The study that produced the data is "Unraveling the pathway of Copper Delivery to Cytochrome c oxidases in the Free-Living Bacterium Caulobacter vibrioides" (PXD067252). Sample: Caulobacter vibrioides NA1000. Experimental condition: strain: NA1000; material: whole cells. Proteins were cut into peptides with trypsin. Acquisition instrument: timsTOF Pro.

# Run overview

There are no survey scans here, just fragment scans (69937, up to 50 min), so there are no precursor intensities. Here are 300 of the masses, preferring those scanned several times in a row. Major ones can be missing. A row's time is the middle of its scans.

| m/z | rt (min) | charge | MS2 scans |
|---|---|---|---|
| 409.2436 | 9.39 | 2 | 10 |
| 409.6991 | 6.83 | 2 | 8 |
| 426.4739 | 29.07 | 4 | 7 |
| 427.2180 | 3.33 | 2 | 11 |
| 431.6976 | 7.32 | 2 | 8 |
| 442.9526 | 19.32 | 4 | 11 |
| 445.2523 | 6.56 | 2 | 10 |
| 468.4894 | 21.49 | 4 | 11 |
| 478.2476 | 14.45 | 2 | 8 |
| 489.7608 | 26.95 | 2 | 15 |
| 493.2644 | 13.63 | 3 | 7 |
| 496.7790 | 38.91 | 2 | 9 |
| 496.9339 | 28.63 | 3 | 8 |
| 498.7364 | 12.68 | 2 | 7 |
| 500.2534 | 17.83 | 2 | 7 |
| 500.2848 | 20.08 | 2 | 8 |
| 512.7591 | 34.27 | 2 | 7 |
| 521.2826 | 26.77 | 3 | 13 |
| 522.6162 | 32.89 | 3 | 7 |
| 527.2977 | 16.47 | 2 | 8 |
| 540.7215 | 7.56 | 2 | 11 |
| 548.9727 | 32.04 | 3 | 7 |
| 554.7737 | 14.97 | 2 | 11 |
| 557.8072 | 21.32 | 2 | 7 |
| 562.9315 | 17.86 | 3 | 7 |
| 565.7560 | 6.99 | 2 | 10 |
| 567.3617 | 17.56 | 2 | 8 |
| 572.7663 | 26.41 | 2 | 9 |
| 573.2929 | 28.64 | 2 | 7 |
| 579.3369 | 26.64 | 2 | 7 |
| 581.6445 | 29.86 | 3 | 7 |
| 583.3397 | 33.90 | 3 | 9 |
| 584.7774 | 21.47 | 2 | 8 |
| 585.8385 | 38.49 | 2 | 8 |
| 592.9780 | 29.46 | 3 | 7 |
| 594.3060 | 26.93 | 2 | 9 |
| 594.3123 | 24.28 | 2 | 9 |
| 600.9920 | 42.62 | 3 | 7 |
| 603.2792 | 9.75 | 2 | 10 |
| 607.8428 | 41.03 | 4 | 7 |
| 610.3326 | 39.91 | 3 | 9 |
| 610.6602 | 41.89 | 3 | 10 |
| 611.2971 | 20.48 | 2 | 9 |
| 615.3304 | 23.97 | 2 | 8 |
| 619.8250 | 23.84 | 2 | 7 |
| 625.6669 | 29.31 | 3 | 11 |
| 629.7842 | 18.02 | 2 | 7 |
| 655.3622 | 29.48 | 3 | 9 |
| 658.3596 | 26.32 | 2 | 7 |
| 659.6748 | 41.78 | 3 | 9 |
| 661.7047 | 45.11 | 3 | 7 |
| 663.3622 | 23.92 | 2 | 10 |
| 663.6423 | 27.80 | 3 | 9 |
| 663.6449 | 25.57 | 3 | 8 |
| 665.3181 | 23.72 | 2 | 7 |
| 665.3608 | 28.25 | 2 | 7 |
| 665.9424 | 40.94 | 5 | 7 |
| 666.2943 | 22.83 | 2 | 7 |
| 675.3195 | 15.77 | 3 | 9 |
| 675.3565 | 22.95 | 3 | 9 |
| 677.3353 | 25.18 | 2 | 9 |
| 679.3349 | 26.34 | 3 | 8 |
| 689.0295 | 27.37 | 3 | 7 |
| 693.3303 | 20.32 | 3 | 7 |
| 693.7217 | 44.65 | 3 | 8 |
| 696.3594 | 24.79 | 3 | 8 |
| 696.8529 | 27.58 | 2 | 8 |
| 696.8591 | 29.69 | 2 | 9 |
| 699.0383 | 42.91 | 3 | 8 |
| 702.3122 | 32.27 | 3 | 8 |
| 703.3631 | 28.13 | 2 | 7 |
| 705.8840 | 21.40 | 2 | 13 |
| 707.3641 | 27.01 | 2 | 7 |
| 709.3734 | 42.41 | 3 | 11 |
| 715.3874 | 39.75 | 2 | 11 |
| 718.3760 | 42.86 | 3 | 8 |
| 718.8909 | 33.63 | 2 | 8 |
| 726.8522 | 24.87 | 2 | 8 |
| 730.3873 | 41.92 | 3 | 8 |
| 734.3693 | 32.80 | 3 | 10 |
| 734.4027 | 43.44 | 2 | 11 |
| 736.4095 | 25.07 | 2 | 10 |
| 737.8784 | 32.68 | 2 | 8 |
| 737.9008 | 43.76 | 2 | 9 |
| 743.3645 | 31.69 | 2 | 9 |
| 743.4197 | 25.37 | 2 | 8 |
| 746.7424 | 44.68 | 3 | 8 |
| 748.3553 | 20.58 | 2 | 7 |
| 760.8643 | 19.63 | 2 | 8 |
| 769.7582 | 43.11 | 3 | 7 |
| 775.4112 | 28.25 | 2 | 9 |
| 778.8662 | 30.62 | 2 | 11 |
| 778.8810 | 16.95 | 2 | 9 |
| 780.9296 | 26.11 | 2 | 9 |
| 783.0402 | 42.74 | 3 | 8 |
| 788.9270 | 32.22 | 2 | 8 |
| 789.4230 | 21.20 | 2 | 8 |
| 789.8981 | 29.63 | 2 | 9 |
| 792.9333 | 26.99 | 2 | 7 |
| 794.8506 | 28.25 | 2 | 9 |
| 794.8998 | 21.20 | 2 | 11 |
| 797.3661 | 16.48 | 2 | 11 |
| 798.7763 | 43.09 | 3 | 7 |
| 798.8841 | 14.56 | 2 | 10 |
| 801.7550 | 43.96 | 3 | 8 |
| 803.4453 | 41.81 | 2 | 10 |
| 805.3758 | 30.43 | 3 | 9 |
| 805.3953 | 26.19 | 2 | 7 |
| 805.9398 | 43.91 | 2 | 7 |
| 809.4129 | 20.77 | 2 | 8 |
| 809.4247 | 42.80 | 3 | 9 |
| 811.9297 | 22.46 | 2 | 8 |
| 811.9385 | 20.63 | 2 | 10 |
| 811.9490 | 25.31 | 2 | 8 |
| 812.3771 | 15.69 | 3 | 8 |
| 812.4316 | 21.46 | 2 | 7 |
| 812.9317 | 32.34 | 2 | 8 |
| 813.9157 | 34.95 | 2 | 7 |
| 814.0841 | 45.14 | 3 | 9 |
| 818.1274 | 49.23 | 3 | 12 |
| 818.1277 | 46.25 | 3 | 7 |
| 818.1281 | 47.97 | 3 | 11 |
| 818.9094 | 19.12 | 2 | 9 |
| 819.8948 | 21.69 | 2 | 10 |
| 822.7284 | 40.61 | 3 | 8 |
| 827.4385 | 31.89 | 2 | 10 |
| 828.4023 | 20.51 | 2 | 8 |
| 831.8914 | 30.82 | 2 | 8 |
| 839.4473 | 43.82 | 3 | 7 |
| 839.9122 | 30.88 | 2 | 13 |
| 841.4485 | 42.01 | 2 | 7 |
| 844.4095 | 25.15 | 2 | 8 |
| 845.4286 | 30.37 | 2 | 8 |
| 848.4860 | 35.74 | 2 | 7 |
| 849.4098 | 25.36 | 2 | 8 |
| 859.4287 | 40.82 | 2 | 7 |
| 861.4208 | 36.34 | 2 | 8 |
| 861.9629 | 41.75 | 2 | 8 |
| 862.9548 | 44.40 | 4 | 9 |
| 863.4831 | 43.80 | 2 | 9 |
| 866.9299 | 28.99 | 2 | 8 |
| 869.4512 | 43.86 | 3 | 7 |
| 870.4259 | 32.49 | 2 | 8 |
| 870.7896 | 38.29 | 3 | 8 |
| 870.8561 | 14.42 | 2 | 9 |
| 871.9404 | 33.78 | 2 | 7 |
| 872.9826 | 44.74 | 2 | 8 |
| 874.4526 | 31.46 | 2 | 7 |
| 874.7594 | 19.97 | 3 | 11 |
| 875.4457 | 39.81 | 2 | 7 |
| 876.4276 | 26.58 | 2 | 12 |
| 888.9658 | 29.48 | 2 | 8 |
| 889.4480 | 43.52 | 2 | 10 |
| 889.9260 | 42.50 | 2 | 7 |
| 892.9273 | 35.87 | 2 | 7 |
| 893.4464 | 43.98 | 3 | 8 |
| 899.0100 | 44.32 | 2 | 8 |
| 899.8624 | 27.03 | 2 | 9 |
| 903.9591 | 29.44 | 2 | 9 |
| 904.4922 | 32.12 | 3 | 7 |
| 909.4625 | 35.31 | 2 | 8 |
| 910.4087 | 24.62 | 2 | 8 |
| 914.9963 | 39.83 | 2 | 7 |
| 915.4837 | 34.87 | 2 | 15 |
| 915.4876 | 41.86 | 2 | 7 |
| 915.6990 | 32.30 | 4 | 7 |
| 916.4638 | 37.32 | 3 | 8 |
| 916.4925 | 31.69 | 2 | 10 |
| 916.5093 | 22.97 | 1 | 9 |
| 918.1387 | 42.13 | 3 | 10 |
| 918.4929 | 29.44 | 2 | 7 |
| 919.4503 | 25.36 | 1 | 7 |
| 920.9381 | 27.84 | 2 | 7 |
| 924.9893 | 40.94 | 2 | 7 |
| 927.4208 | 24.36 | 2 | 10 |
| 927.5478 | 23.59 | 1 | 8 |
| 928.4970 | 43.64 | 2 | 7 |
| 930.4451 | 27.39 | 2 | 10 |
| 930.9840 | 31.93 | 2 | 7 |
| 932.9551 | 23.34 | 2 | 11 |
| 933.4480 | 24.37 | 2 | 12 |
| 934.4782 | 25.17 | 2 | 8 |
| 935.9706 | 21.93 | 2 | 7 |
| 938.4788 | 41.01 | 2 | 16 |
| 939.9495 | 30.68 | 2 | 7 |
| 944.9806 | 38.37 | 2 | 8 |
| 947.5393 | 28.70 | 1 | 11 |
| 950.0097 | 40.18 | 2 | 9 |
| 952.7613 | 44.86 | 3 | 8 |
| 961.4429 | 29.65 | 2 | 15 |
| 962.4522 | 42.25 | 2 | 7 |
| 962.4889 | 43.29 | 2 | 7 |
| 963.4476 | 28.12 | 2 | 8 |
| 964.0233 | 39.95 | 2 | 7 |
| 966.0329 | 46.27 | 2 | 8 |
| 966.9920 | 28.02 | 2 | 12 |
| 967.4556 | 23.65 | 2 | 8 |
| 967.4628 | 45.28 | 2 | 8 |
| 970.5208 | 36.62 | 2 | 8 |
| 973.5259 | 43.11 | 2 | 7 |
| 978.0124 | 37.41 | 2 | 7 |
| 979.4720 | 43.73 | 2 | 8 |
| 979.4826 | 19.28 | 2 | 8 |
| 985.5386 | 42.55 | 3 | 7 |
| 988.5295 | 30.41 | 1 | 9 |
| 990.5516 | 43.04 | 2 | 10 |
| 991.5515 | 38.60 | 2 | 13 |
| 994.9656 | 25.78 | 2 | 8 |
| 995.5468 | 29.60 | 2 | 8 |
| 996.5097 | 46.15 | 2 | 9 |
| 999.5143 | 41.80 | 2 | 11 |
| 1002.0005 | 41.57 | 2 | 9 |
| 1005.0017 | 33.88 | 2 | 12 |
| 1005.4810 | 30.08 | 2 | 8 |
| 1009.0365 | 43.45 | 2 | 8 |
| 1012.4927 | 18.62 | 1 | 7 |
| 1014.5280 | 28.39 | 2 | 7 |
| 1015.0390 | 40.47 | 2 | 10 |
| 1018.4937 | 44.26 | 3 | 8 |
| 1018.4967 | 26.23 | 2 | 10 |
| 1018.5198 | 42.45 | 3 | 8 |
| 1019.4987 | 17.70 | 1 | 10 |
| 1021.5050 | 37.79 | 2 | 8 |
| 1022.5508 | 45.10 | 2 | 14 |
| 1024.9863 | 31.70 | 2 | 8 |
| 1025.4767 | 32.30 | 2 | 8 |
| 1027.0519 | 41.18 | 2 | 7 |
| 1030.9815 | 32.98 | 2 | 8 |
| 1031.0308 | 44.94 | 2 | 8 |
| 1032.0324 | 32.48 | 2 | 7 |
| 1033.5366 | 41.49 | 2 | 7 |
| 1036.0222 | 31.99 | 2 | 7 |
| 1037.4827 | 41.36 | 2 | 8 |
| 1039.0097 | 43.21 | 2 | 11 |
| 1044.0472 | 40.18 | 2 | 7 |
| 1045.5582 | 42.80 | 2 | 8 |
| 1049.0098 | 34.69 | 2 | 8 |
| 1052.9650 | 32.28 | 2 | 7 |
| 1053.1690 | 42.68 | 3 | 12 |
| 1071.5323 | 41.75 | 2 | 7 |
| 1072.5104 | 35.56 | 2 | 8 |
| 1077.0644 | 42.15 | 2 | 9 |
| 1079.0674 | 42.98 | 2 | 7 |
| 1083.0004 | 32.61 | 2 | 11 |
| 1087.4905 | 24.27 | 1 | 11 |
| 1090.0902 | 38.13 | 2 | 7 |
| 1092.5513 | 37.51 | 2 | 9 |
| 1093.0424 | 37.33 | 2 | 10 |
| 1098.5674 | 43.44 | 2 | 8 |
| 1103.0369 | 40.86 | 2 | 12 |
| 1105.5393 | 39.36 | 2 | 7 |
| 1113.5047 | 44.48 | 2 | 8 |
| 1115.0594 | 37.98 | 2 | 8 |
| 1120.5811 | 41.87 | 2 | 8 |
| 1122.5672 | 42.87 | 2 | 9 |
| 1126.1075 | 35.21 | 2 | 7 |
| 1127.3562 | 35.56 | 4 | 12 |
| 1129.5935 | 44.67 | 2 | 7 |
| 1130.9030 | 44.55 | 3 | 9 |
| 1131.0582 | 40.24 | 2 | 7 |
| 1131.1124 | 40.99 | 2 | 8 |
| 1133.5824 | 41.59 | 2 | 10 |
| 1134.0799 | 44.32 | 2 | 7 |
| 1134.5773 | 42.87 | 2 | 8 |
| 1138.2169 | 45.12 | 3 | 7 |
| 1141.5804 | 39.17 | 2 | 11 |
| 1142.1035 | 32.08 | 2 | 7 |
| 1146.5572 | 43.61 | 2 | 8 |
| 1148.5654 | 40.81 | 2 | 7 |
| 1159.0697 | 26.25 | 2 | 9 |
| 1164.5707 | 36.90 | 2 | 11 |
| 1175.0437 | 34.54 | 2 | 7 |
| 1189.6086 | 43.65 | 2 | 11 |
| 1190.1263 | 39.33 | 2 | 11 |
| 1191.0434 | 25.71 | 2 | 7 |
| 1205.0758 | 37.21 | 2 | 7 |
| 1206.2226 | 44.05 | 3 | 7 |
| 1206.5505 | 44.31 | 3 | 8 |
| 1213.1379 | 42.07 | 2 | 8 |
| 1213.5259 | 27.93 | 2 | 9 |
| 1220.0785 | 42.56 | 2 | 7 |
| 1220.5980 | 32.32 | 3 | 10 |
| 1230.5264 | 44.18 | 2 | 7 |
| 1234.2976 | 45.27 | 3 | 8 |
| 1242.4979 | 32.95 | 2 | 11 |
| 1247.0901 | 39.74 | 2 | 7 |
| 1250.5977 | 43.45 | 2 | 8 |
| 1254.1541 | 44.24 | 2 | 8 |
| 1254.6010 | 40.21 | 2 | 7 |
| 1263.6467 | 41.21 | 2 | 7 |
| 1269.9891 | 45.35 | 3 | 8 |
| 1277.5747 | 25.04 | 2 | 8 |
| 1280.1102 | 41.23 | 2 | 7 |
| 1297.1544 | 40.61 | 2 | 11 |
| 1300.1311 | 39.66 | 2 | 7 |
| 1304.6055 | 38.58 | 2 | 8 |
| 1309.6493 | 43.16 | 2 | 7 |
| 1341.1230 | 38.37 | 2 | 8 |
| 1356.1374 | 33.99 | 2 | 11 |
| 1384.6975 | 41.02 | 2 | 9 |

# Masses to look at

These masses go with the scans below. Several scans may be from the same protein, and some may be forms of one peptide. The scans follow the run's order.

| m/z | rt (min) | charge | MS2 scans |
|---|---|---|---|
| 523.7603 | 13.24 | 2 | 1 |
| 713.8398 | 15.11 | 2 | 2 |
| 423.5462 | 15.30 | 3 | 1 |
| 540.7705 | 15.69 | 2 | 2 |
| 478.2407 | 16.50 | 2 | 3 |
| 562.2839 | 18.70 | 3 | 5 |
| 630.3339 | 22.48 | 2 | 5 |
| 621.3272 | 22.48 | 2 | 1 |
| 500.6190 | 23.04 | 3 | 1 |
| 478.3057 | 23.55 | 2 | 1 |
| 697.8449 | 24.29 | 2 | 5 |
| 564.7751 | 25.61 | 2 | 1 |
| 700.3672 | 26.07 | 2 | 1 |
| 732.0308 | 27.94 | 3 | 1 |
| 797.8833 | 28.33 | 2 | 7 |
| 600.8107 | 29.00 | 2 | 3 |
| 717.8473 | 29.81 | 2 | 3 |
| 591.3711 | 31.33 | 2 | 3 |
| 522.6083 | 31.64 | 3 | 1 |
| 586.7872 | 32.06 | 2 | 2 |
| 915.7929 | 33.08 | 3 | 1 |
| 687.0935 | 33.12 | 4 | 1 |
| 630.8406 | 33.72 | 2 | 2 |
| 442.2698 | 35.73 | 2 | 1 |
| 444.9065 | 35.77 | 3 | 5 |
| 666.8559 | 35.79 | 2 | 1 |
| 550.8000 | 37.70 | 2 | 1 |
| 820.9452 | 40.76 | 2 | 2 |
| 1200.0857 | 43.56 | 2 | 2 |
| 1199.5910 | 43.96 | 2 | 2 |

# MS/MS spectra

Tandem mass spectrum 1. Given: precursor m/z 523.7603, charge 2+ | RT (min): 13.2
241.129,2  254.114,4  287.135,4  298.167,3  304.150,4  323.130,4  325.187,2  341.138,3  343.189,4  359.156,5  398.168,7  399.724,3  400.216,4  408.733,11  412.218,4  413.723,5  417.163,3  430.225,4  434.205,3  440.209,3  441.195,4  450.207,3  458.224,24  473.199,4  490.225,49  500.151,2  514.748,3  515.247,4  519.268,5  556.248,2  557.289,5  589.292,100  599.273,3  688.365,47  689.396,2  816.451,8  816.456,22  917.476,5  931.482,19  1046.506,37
Interpreted peaks:
y2-NH3: 287.135
b3: 359.156
y7-H2O++: 399.724
y7-NH3++: 400.216
y7++: 408.733
b4-H2O: 440.209
b4-NH3: 441.195
b4: 458.224
y4-NH3: 473.199
y4: 490.225
precursor-H2O++: 514.748
precursor-NH3++: 515.247
b5: 557.289
y5: 589.292
y6: 688.365
y7: 816.456
y8: 931.482
precursor: 1046.506
Possible identities:
  DDKVVGEER [99%]
Source protein: Glucose / sorbosone dehydrogenase (CCNA_01575, A0A0H3C7S1)

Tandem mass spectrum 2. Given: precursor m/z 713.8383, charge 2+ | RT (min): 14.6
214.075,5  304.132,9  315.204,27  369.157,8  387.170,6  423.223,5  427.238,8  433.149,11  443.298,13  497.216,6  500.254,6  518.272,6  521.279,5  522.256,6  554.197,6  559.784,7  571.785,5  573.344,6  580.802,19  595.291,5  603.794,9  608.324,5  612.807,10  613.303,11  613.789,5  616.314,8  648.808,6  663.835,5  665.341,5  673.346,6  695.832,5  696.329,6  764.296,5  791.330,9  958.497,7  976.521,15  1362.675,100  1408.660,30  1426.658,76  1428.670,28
Interpreted peaks:
b3: 304.132
y3: 315.204
b4-CH4SO: 387.170
b4-H2O: 433.149
y4: 443.298
y11-CH4SO++: 580.802
y11-H2O++: 603.794
y11++: 612.807
y9-H2O: 958.497
y9: 976.521
Possible identities:
  MATM[+15.9949]TGM[+15.9949]VEKPAK [90%]
Source protein: UTP--glucose-1-phosphate uridylyltransferase (CCNA_03752, A0A0H3CCD6)

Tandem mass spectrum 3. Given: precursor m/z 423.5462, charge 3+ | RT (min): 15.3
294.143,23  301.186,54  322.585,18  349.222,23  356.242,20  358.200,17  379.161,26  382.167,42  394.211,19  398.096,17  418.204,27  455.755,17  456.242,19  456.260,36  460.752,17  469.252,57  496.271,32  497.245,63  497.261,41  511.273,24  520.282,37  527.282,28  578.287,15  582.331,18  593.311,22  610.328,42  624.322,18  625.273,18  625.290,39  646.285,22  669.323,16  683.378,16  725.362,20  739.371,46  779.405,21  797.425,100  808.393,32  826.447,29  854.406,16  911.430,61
Interpreted peaks:
y3: 301.186
y8++: 455.755
internal NRPE: 497.245
y9-H2O++: 511.273
y9++: 520.282
y5: 527.282
y6: 683.378
y7-H2O: 779.405
y7: 797.425
Possible identities:
  GGDELNRPEPGK [99%]
Source protein: Glucose / sorbosone dehydrogenase (CCNA_01575, A0A0H3C7S1)

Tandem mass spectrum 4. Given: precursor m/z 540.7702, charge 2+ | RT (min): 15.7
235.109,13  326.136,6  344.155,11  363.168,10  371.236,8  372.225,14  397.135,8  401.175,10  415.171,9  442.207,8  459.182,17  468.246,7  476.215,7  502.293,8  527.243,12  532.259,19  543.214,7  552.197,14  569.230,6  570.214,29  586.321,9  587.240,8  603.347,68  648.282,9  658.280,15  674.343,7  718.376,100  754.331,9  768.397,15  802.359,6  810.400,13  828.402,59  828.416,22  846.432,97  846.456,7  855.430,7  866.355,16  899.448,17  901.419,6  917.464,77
Interpreted peaks: no ion series assigned
Possible identities: not identified

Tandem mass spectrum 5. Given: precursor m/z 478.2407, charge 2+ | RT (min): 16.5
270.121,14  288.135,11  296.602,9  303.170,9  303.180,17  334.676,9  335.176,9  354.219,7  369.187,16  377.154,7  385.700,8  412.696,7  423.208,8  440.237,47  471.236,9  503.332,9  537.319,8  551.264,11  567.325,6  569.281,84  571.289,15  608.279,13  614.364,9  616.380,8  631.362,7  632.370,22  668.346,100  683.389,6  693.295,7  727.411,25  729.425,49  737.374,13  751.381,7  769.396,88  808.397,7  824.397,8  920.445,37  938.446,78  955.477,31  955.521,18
Interpreted peaks:
b2-H2O: 270.121
b2: 288.135
y3: 303.180
y6++: 334.676
b3-H2O: 369.187
y4-NH3: 423.208
y4: 440.237
y5-H2O: 551.264
y5: 569.281
y6: 668.346
y7-H2O: 751.381
y7: 769.396
precursor: 955.477
Possible identities:
  WTVEHGAR [99%]
Source protein: Glucose / sorbosone dehydrogenase (CCNA_01575, A0A0H3C7S1)

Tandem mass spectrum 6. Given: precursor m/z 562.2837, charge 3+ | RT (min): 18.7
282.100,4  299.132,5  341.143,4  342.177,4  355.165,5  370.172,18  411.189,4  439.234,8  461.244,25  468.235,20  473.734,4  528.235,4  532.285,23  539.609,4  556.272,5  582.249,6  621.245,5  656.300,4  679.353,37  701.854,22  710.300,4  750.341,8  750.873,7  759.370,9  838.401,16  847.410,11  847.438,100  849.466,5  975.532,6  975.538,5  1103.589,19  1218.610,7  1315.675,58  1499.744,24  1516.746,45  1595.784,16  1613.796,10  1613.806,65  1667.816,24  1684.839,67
Interpreted peaks:
internal PNS: 299.132
internal PDQ: 341.143
a4: 342.177
b4: 370.172
b8-NH3++: 411.189
y4: 461.244
b9++: 468.235
y5: 532.285
precursor-H2O+++: 556.272
b6: 582.249
y6: 679.353
y13++: 701.854
b7: 710.300
b8: 838.401
y8: 847.438
y9: 975.538
y10: 1103.589
y11: 1218.610
y12: 1315.675
y14-NH3: 1499.744
y14: 1516.746
y15-H2O: 1595.784
y15: 1613.806
precursor: 1684.839
Possible identities:
  APNSPDQKPAFAGQTR [99%]
Source protein: Glucose / sorbosone dehydrogenase (CCNA_01575, A0A0H3C7S1)

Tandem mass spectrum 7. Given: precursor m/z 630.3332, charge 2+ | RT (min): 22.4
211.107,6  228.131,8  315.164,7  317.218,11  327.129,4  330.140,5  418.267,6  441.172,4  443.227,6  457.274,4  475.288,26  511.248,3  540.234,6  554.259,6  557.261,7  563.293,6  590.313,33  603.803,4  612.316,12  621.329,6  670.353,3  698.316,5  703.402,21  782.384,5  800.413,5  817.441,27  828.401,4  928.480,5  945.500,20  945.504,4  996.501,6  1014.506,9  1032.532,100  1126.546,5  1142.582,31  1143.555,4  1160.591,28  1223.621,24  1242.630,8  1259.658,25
Interpreted peaks:
b2-NH3: 211.107
b2: 228.131
b3: 315.164
y3: 317.218
internal SQN: 330.140
y4: 418.267
b4: 443.227
y5-H2O: 457.274
y5: 475.288
y6: 590.313
precursor-H2O++: 621.329
b6: 670.353
y7: 703.402
y8-NH3: 800.413
y8: 817.441
y9-NH3: 928.480
y9: 945.500
y10: 1032.532
y11-H2O: 1142.582
y11-NH3: 1143.555
y11: 1160.591
precursor: 1259.658
Possible identities:
  VQSQNLDGTLGK [99%]
Source protein: Glucose / sorbosone dehydrogenase (CCNA_01575, A0A0H3C7S1)

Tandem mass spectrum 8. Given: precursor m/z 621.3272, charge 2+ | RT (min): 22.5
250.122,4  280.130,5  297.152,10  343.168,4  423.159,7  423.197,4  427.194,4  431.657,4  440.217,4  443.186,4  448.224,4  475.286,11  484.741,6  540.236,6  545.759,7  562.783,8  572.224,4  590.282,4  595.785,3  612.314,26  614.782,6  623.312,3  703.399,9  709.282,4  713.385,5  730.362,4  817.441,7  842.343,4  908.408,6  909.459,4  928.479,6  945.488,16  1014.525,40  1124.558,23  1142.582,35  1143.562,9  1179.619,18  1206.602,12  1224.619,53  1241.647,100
Against scan 7, this peptide measures about 18.01 Da lighter. Shared peaks include scan 7's y5, y7, y8 and y9. Shifted by that mass: scan 7's b3 to 297.152, y10 to 1014.525, y11 to 1142.582.
Interpreted peaks:
b3-NH3: 280.130
b3: 297.152
y5: 475.286
y11-H2O++: 562.783
precursor-H2O++: 612.314
y7: 703.399
y8: 817.441
b9-NH3: 908.408
y9-NH3: 928.479
y9: 945.488
y10: 1014.525
y11-H2O: 1124.558
y11: 1142.582
precursor: 1241.647
Possible identities:
  VQS[-18.0106]QNLDGTLGK [90%]
Source protein: Glucose / sorbosone dehydrogenase (CCNA_01575, A0A0H3C7S1)

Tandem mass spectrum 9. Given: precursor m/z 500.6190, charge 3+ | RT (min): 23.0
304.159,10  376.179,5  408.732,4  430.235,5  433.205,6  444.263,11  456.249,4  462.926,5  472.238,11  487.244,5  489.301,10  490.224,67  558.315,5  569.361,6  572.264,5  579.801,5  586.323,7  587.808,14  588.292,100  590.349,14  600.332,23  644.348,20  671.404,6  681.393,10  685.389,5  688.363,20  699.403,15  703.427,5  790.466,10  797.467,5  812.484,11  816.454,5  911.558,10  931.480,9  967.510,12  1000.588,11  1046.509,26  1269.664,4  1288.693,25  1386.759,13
Against scan 1, the neutral mass is about 453.33 Da heavier. Shared peaks include scan 1's y4, y6, y7, y7++ and y8. Moved by the same mass: scan 1's b3 to 812.484 (b7 here), b4 to 911.558 (b8 here).
Interpreted peaks:
y2: 304.159
y7++: 408.732
y3: 433.205
y12+++: 462.926
internal LKDD: 472.238
y4: 490.224
b5: 569.361
y5-NH3: 572.264
y10++: 587.808
y11++: 644.348
y6: 688.363
b7: 812.484
y7: 816.454
b8: 911.558
y8: 931.480
y9: 1046.509
y11-H2O: 1269.664
y12: 1386.759
Possible identities:
  LVLKDDKVVGEER [99%]
Source protein: Glucose / sorbosone dehydrogenase (CCNA_01575, A0A0H3C7S1)

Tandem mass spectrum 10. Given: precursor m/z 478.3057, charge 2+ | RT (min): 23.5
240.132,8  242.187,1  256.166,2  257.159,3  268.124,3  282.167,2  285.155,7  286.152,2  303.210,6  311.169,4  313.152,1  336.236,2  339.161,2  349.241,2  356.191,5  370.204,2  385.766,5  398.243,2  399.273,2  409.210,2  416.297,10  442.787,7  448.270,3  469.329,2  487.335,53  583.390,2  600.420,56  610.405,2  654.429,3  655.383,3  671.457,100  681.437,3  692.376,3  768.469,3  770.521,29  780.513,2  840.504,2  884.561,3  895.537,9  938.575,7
Interpreted peaks:
internal LK: 242.187
internal ALA: 256.166
a3: 257.159
b3-NH3: 268.124
b3: 285.155
y2: 303.210
y6++: 336.236
b4-NH3: 339.161
b4: 356.191
y7++: 385.766
y3-NH3: 399.273
y3: 416.297
y8++: 442.787
y4: 487.335
y5-NH3: 583.390
y5: 600.420
y6-NH3: 654.429
y6: 671.457
y7: 770.521
y8: 884.561
Possible identities:
  ANVALALKR [99%]
Source protein: UTP--glucose-1-phosphate uridylyltransferase (CCNA_03752, A0A0H3CCD6)

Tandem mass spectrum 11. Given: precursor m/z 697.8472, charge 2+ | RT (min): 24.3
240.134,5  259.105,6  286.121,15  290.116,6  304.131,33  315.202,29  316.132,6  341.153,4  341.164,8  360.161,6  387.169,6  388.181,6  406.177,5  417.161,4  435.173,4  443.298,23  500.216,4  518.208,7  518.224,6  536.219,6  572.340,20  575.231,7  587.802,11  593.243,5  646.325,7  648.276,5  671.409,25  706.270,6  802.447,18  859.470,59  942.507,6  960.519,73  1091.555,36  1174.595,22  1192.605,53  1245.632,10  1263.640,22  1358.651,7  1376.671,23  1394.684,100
Relative to scan 2, the neutral mass is about 31.98 Da lighter. The peaks in common include scan 2's b3, y3 and y4.
Interpreted peaks:
b3-H2O: 286.121
internal MTG: 290.116
b3: 304.131
y3: 315.202
internal MVE: 360.161
b4-H2O: 417.161
b4: 435.173
y4: 443.298
b5-H2O: 518.208
b5: 536.219
y5: 572.340
b6-H2O: 575.231
y11-H2O++: 587.802
b6: 593.243
y6: 671.409
b7-H2O: 706.270
y7: 802.447
y8: 859.470
y9-H2O: 942.507
y9: 960.519
y10: 1091.555
y11-H2O: 1174.595
y11: 1192.605
y12-H2O: 1245.632
y12: 1263.640
precursor: 1394.684
Possible identities:
  MATMTGMVEKPAK [99%]
Source protein: UTP--glucose-1-phosphate uridylyltransferase (CCNA_03752, A0A0H3CCD6)

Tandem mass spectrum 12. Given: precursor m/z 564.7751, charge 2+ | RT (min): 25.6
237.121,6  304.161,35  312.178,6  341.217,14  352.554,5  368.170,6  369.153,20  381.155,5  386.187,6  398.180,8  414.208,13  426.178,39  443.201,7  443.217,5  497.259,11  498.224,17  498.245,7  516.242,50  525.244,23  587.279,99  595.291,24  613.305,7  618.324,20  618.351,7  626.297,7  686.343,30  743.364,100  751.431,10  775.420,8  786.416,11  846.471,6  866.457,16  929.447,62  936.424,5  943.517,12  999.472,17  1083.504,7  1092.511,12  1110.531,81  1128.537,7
Interpreted peaks:
y2: 304.161
b3-H2O: 368.170
b3-NH3: 369.153
b3: 386.187
b4-NH3: 426.178
b4: 443.201
y4-H2O: 498.224
y4: 516.242
b5-NH3: 525.244
y5: 587.279
b6-H2O: 595.291
b6: 613.305
y6: 686.343
y7: 743.364
y8: 929.447
b9-H2O: 936.424
precursor: 1128.537
Possible identities:
  QAWGVAPDER [99%]
Source protein: Glycosyltransferase (CCNA_01104, A0A0H3C8N1)

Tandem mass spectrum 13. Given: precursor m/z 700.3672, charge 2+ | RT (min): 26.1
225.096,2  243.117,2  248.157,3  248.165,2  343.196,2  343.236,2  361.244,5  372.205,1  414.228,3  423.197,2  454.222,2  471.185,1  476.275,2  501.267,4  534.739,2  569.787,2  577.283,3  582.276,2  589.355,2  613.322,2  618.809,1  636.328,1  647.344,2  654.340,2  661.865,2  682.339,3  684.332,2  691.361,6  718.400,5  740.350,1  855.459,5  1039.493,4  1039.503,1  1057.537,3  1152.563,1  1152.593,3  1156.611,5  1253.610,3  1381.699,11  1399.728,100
Interpreted peaks:
y2: 248.157
b3: 343.196
y3-H2O: 343.236
y3: 361.244
b4: 414.228
b8-NH3++: 454.222
y4: 476.275
y5: 589.355
b11-NH3++: 618.809
y11++: 636.328
a6: 654.340
b6: 682.339
precursor-H2O++: 691.361
y6: 718.400
y7: 855.459
b9: 1039.493
y9: 1057.537
b10: 1152.563
y10: 1156.611
b11: 1253.610
precursor: 1399.728
Possible identities:
  KDVAMHELDLTK [99%]
Source protein: 2'-deoxycytidine 5'-triphosphate deaminase (CCNA_02320, A0A0H3C8S3)

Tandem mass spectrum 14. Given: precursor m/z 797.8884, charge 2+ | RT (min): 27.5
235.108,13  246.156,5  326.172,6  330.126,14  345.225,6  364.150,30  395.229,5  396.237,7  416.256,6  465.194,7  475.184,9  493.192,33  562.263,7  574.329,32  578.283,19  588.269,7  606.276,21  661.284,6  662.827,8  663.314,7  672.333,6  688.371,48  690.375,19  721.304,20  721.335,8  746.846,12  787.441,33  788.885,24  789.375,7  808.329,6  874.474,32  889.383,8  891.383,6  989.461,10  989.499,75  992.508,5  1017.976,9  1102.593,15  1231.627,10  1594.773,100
Interpreted peaks:
b2: 235.108
y2: 246.156
y3: 345.225
b3: 364.150
a4: 465.194
b4-H2O: 475.184
b4: 493.192
y6: 574.329
a5: 578.283
b5-H2O: 588.269
b5: 606.276
y7: 688.371
b6: 721.304
y8: 787.441
precursor-H2O++: 788.885
precursor-NH3++: 789.375
b7: 808.329
y9: 874.474
y10: 989.499
y11: 1102.593
y12: 1231.627
precursor: 1594.773
Possible identities:
  YAEEIDSVNGTAVAR [99%]
Source protein: Glucose / sorbosone dehydrogenase (CCNA_01575, A0A0H3C7S1)

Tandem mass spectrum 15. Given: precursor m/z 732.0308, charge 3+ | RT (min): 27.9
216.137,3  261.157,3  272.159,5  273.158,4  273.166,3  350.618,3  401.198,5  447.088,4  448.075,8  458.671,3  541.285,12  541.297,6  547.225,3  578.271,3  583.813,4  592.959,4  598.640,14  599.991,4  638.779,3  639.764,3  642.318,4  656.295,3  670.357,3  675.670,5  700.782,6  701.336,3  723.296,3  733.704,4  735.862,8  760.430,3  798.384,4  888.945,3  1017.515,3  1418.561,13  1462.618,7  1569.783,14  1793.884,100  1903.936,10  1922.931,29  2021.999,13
Interpreted peaks:
b3: 272.159
b4: 401.198
y5: 541.285
b11++: 583.813
y8: 798.384
y17-NH3++: 888.945
y17: 1793.884
y18: 1922.931
y19: 2021.999
Possible identities:
  TAVEPQVMGRPVMAADHGATR [90%]
Source protein: Glycosyltransferase (CCNA_01104, A0A0H3C8N1)

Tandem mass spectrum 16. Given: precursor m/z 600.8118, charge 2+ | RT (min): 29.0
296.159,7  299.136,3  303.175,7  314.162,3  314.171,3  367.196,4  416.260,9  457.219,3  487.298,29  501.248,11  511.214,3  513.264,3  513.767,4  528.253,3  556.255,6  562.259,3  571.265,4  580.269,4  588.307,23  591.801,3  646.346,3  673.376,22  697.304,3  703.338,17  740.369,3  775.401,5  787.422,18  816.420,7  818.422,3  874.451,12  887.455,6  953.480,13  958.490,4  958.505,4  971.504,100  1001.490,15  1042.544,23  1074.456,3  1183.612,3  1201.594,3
Interpreted peaks:
internal PSN: 299.136
y3: 303.175
y4: 416.260
y5: 487.298
b6-NH3: 511.214
y10-NH3++: 513.264
precursor-H2O++: 591.801
y6: 673.376
y7: 787.422
y8: 874.451
y9: 971.504
y10: 1042.544
Possible identities:
  GTAPSNWAIAGR [99%]
Source protein: UTP--glucose-1-phosphate uridylyltransferase (CCNA_03752, A0A0H3CCD6)

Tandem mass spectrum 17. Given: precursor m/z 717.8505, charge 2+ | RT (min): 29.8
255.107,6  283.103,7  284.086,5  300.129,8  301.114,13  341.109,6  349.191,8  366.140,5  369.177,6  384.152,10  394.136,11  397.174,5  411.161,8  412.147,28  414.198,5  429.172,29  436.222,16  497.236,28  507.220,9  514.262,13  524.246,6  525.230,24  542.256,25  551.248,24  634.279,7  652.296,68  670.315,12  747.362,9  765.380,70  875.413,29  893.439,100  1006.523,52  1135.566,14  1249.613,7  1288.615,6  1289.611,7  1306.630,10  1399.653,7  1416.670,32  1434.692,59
Interpreted peaks:
b4-NH3: 283.103
b4: 300.129
internal GNE: 301.114
y3: 349.191
b5-H2O: 411.161
b5-NH3: 412.147
internal GNEI: 414.198
b5: 429.172
y4: 436.222
a6: 514.262
b6-H2O: 524.246
b6-NH3: 525.230
b6: 542.256
y5: 551.248
y6: 652.296
b7: 670.315
y7: 765.380
y8: 893.439
y9: 1006.523
y10: 1135.566
y11: 1249.613
y12-H2O: 1288.615
y12-NH3: 1289.611
y12: 1306.630
precursor: 1434.692
Possible identities:
  GAGNEIQLTDSMAK [99%]
Source protein: UTP--glucose-1-phosphate uridylyltransferase (CCNA_03752, A0A0H3CCD6)

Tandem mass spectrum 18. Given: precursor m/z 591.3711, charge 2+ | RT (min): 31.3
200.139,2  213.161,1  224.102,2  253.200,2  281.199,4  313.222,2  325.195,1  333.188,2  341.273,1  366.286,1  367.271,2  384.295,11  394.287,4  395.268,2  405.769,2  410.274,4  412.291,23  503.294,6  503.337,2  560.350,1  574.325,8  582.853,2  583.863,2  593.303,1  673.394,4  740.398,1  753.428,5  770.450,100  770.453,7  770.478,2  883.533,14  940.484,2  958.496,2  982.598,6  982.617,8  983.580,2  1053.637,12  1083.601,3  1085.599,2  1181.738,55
Interpreted peaks:
b2: 200.139
b3-H2O: 281.199
y3: 333.188
a4: 384.295
b4-H2O: 394.287
b4-NH3: 395.268
b4: 412.291
y5: 503.294
y6: 574.325
precursor-NH3++: 582.853
y7: 673.394
y8-NH3: 753.428
y8: 770.453
y9: 883.533
y10: 982.598
y11: 1053.637
precursor: 1181.738
Possible identities:
  KAVLPVAGLGTR [99%]
Source protein: UTP--glucose-1-phosphate uridylyltransferase (CCNA_03752, A0A0H3CCD6)

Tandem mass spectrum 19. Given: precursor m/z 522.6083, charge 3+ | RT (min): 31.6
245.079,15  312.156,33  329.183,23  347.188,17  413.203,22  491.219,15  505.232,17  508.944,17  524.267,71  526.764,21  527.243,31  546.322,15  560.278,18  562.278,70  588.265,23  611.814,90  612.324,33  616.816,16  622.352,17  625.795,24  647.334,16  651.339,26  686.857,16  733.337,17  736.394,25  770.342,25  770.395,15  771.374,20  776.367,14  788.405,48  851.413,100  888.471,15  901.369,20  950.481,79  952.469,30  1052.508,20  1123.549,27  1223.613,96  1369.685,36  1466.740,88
Interpreted peaks:
y9++: 526.764
y10++: 562.278
y11++: 611.814
y6: 651.339
y7-NH3: 771.374
y7: 788.405
y9: 1052.508
y10: 1123.549
y12: 1369.685
y13: 1466.740
Possible identities:
  VPFVATYHGVYNAK [99%]
Source protein: Glycosyltransferase (CCNA_01104, A0A0H3C8N1)

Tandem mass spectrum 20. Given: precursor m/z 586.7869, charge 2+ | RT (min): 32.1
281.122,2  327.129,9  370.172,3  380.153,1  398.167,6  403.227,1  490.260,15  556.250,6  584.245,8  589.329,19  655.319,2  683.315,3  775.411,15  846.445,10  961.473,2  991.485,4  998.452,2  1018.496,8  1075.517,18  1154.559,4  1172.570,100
Interpreted peaks: no ion series assigned
Possible identities: unassigned

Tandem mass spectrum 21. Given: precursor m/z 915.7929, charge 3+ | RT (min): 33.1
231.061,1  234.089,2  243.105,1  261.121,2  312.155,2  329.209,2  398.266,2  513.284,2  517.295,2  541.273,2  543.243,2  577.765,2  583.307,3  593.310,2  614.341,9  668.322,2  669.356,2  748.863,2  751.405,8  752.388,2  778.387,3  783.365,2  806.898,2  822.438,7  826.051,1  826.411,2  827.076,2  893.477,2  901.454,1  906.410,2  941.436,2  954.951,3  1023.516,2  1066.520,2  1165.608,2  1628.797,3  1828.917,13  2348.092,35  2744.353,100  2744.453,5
Interpreted peaks:
y4: 517.295
y5: 614.341
b13-H2O++: 668.322
y6: 751.405
y7: 822.438
y8: 893.477
b21++: 1066.520
y22: 2348.092
Possible identities:
  VVAKPSEQVDDNAEVAAEAAHPWVGR [60%]
  something else [40%]
Source protein: rRNA methylase (CCNA_01385, A0A0H3C7Y8), if the peptide is right

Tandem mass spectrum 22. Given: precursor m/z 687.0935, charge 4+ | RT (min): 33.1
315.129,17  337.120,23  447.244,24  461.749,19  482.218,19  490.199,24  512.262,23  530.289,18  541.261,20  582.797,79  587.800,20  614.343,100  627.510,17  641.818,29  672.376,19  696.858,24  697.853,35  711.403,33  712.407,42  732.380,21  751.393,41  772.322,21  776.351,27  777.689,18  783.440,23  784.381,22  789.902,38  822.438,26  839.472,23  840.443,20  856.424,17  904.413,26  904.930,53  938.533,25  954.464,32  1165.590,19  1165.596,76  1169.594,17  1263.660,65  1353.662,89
Interpreted peaks:
internal NAE: 315.129
y8++: 447.244
internal PSEQV: 541.261
y11++: 582.797
y5: 614.343
b12++: 641.818
y13++: 696.858
b7: 711.403
y14++: 732.380
y6: 751.393
y7: 822.438
b8: 839.472
y17++: 904.413
b9: 938.533
y12: 1263.660
b13: 1353.662
Possible identities:
  VVAKPSEQVDDNAEVAAEAAHPWVGR [90%]
Source protein: rRNA methylase (CCNA_01385, A0A0H3C7Y8)

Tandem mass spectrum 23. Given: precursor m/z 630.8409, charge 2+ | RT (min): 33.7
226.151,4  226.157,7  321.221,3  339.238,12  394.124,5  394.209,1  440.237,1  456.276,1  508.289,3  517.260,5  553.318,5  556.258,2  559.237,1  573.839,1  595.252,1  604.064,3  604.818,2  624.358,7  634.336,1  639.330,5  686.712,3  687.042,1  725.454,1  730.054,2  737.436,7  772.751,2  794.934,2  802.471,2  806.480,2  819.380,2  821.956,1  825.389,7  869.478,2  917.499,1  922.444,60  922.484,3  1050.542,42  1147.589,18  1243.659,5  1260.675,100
Interpreted peaks:
b3: 339.238
y4: 508.289
y9-NH3++: 517.260
y5: 639.330
y7: 825.389
y8: 922.444
y9: 1050.542
y10: 1147.589
precursor: 1260.675
Possible identities:
  LPKPGEMSFVR [99%]
Source protein: UTP--glucose-1-phosphate uridylyltransferase (CCNA_03752, A0A0H3CCD6)

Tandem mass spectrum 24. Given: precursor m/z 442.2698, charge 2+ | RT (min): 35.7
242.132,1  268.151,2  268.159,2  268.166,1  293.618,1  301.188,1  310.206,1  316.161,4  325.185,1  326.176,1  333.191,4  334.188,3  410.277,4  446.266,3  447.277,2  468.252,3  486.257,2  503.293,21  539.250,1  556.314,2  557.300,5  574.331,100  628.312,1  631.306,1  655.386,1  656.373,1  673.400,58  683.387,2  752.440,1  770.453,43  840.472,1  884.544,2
Relative to scan 18, this peptide measures about 298.20 Da lighter. Recurring here: scan 18's y3, y5, y6, y7 and y8.
Interpreted peaks:
internal PVA: 268.166
y3-NH3: 316.161
internal PVAG: 325.185
y3: 333.191
y5: 503.293
y6-H2O: 556.314
y6-NH3: 557.300
y6: 574.331
y7-H2O: 655.386
y7-NH3: 656.373
y7: 673.400
y8-H2O: 752.440
y8: 770.453
Possible identities:
  LPVAGLGTR [99%]
Source protein: UTP--glucose-1-phosphate uridylyltransferase (CCNA_03752, A0A0H3CCD6)

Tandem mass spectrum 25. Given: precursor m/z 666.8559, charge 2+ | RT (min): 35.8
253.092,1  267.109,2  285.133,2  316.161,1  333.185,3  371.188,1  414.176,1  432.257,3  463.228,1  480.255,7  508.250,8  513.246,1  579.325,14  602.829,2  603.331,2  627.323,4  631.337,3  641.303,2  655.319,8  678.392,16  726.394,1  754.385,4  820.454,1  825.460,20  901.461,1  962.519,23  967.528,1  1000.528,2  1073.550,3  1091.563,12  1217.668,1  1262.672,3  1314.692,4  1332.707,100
Interpreted peaks:
internal EH: 267.109
internal HF: 285.133
y3-NH3: 316.161
y3: 333.185
b4: 371.188
internal EHF: 414.176
y4: 432.257
a5: 480.255
b5: 508.250
y5: 579.325
y10++: 602.829
y10++ isotope: 603.331
a6: 627.323
y11++: 631.337
b6: 655.319
y6: 678.392
a7: 726.394
b7: 754.385
y7: 825.460
b8: 901.461
y8: 962.519
b9: 1000.528
y9-H2O: 1073.550
y9: 1091.563
precursor: 1332.707
Possible identities:
  AGIEHFVFVTGR [99%]
Source protein: UTP--glucose-1-phosphate uridylyltransferase (CCNA_03752, A0A0H3CCD6)
Probable second peptide in the scan: DHLFQPFVTTK [z=2] - b2 253.092, b4 513.246, b5 641.303, y7 820.454, y8 967.528, y10 1217.668

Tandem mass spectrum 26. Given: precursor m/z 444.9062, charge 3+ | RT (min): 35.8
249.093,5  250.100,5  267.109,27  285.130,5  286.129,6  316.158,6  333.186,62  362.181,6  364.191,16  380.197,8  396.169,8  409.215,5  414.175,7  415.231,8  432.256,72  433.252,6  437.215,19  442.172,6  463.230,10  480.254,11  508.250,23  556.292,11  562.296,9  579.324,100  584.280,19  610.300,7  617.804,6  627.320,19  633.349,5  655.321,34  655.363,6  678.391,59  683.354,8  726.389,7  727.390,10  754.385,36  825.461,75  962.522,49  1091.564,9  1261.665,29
The same neutral mass as scan 25, in a different charge state and at about the same time. The peaks in common include scan 25's b7, y3, y4, y5, y6, y7, y8 and y9.
Interpreted peaks:
internal EH: 267.109
y3-NH3: 316.158
y3: 333.186
internal EHF-H2O: 396.169
internal EHF: 414.175
y4-NH3: 415.231
y4: 432.256
internal GIEH: 437.215
a5: 480.254
b5: 508.250
y5-NH3: 562.296
y5: 579.324
a6: 627.320
b6: 655.321
y6: 678.391
a7: 726.389
b7: 754.385
y7: 825.461
y8: 962.522
y9: 1091.564
y11: 1261.665
Possible identities:
  AGIEHFVFVTGR [99%]
Source protein: UTP--glucose-1-phosphate uridylyltransferase (CCNA_03752, A0A0H3CCD6)

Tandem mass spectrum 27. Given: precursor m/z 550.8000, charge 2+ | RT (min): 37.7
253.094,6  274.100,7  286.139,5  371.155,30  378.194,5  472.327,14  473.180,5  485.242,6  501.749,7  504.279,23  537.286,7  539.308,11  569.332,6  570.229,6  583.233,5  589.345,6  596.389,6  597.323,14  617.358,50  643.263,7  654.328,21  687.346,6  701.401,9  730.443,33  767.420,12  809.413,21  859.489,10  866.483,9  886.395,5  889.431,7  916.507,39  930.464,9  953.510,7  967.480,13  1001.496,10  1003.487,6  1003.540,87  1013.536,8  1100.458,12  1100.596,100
Interpreted peaks:
internal SGE: 274.100
b4: 371.155
y4: 504.279
b6: 597.323
y5: 617.358
y6: 730.443
y7: 859.489
y8: 916.507
y9: 1003.540
precursor: 1100.596
Possible identities:
  PSGEILVTER [99%]
Source protein: Glucose / sorbosone dehydrogenase (CCNA_01575, A0A0H3C7S1)

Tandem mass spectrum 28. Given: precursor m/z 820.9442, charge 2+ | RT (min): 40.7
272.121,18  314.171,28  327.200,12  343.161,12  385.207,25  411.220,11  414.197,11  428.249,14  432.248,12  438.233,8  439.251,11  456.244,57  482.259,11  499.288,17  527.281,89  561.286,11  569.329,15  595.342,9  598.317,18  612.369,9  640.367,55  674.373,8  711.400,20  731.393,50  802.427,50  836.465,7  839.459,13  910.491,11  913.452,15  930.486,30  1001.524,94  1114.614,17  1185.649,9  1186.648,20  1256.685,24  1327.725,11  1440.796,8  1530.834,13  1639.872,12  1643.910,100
Interpreted peaks:
b3: 314.171
internal LAAA: 327.200
b4: 385.207
a5: 428.249
y4: 432.248
b5-H2O: 438.233
b5: 456.244
a6: 499.288
b6: 527.281
y5: 561.286
a7: 612.369
b7: 640.367
y6: 674.373
b8: 711.400
y7: 731.393
y8: 802.427
b9: 839.459
b10: 910.491
y9-NH3: 913.452
y9: 930.486
y10: 1001.524
y11: 1114.614
y12: 1185.649
y13: 1256.685
y14: 1327.725
y15: 1440.796
Possible identities:
  AELAAAIAQAGLEDAVK [99%]
Source protein: Glycosyltransferase (CCNA_01104, A0A0H3C8N1)

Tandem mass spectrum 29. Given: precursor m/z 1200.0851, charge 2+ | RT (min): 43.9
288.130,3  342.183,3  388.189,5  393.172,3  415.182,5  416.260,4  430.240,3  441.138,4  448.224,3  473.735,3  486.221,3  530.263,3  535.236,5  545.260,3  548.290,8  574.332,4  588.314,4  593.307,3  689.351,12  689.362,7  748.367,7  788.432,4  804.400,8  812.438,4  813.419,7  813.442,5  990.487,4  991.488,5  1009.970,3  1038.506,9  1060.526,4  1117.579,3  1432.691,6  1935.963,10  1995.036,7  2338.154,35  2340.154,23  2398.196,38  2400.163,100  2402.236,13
Interpreted peaks:
y4: 416.260
b5-NH3: 530.263
y6: 574.332
y7: 689.362
y8: 788.432
b7: 804.400
y10: 990.487
y10 isotope: 991.488
b9: 1038.506
y14: 1432.691
Possible identities:
  NGLVYWAYAEEIDSVN[+0.9840]GTAVAR [90%]
Source protein: Glucose / sorbosone dehydrogenase (CCNA_01575, A0A0H3C7S1)

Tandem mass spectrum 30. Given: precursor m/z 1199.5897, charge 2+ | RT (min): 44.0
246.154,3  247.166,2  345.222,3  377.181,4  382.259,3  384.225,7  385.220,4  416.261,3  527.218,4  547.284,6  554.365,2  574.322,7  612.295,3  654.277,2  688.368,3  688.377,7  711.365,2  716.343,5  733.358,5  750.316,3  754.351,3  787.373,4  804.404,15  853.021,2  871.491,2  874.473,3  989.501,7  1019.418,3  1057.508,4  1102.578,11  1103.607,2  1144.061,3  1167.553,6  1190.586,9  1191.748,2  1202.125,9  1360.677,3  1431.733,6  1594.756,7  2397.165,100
Relative to scan 29, the neutral mass is about 0.99 Da lighter. Shared peaks include that scan's b7, y4 and y6. Shifted by that mass: scan 29's y7 to 688.377, y10 to 989.501.
Interpreted peaks:
y2: 246.154
y3: 345.222
b4: 384.225
y4: 416.261
b5: 547.284
y6: 574.322
y7: 688.377
b6-NH3: 716.343
b6: 733.358
b7-NH3: 787.373
b7: 804.404
y9: 874.473
y10: 989.501
y19++: 1057.508
y11: 1102.578
b10: 1167.553
precursor-H2O++: 1190.586
y13: 1360.677
y14: 1431.733
y15: 1594.756
Possible identities:
  NGLVYWAYAEEIDSVNGTAVAR [99%]
Source protein: Glucose / sorbosone dehydrogenase (CCNA_01575, A0A0H3C7S1)

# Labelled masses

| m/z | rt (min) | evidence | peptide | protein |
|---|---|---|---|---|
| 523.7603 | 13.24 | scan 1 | DDKVVGEER | Glucose / sorbosone dehydrogenase (A0A0H3C7S1) |
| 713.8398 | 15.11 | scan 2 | MATM[+15.9949]TGM[+15.9949]VEKPAK | UTP--glucose-1-phosphate uridylyltransferase (A0A0H3CCD6) |
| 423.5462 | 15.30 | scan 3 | GGDELNRPEPGK | Glucose / sorbosone dehydrogenase (A0A0H3C7S1) |
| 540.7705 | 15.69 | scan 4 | unknown | - |
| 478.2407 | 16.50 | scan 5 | WTVEHGAR | Glucose / sorbosone dehydrogenase (A0A0H3C7S1) |
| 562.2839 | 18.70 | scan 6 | APNSPDQKPAFAGQTR | Glucose / sorbosone dehydrogenase (A0A0H3C7S1) |
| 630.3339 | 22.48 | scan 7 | VQSQNLDGTLGK | Glucose / sorbosone dehydrogenase (A0A0H3C7S1) |
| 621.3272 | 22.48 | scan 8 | VQS[-18.0106]QNLDGTLGK | Glucose / sorbosone dehydrogenase (A0A0H3C7S1) |
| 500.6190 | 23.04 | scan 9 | LVLKDDKVVGEER | Glucose / sorbosone dehydrogenase (A0A0H3C7S1) |
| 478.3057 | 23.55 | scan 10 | ANVALALKR | UTP--glucose-1-phosphate uridylyltransferase (A0A0H3CCD6) |
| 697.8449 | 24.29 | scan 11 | MATMTGMVEKPAK | UTP--glucose-1-phosphate uridylyltransferase (A0A0H3CCD6) |
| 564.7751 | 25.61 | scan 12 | QAWGVAPDER | Glycosyltransferase (A0A0H3C8N1) |
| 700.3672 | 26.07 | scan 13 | KDVAMHELDLTK | 2'-deoxycytidine 5'-triphosphate deaminase (A0A0H3C8S3) |
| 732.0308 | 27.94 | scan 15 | TAVEPQVMGRPVMAADHGATR | Glycosyltransferase (A0A0H3C8N1) |
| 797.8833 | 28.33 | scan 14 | YAEEIDSVNGTAVAR | Glucose / sorbosone dehydrogenase (A0A0H3C7S1) |
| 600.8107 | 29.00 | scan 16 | GTAPSNWAIAGR | UTP--glucose-1-phosphate uridylyltransferase (A0A0H3CCD6) |
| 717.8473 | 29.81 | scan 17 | GAGNEIQLTDSMAK | UTP--glucose-1-phosphate uridylyltransferase (A0A0H3CCD6) |
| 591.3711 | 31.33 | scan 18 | KAVLPVAGLGTR | UTP--glucose-1-phosphate uridylyltransferase (A0A0H3CCD6) |
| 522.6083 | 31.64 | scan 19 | VPFVATYHGVYNAK | Glycosyltransferase (A0A0H3C8N1) |
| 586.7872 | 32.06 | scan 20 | unknown | - |
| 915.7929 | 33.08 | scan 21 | VVAKPSEQVDDNAEVAAEAAHPWVGR (uncertain) | rRNA methylase (A0A0H3C7Y8), if the peptide is right |
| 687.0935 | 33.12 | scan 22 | VVAKPSEQVDDNAEVAAEAAHPWVGR | rRNA methylase (A0A0H3C7Y8) |
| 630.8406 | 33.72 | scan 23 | LPKPGEMSFVR | UTP--glucose-1-phosphate uridylyltransferase (A0A0H3CCD6) |
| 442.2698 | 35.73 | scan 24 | LPVAGLGTR | UTP--glucose-1-phosphate uridylyltransferase (A0A0H3CCD6) |
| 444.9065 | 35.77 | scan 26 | AGIEHFVFVTGR | UTP--glucose-1-phosphate uridylyltransferase (A0A0H3CCD6) |
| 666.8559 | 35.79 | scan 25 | AGIEHFVFVTGR | UTP--glucose-1-phosphate uridylyltransferase (A0A0H3CCD6) |
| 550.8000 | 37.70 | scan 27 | PSGEILVTER | Glucose / sorbosone dehydrogenase (A0A0H3C7S1) |
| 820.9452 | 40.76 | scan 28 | AELAAAIAQAGLEDAVK | Glycosyltransferase (A0A0H3C8N1) |
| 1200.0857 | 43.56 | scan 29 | NGLVYWAYAEEIDSVN[+0.9840]GTAVAR | Glucose / sorbosone dehydrogenase (A0A0H3C7S1) |
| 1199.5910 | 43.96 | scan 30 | NGLVYWAYAEEIDSVNGTAVAR | Glucose / sorbosone dehydrogenase (A0A0H3C7S1) |

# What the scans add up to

- Scans 1, 3, 5, 6, 7, 8, 9, 14, 27, 29 and 30: 9 peptides of Glucose / sorbosone dehydrogenase (CCNA_01575, A0A0H3C7S1). These scans cover residues 37-52, 81-90, 133-154, 210-221, 267-286 and 358-370 of its 408 residues.
- Scans 2, 10, 11, 16, 17, 18, 23, 24, 25 and 26: 8 peptides of UTP--glucose-1-phosphate uridylyltransferase (CCNA_03752, A0A0H3CCD6). These scans cover residues 13-24, 55-66, 101-111, 191-215, 232-245 and 273-281 of its 298 residues.
- Scans 12, 15, 19 and 28: 4 peptides of Glycosyltransferase (CCNA_01104, A0A0H3C8N1). These scans cover residues 112-125, 191-200, 250-266 and 297-317 of its 390 residues.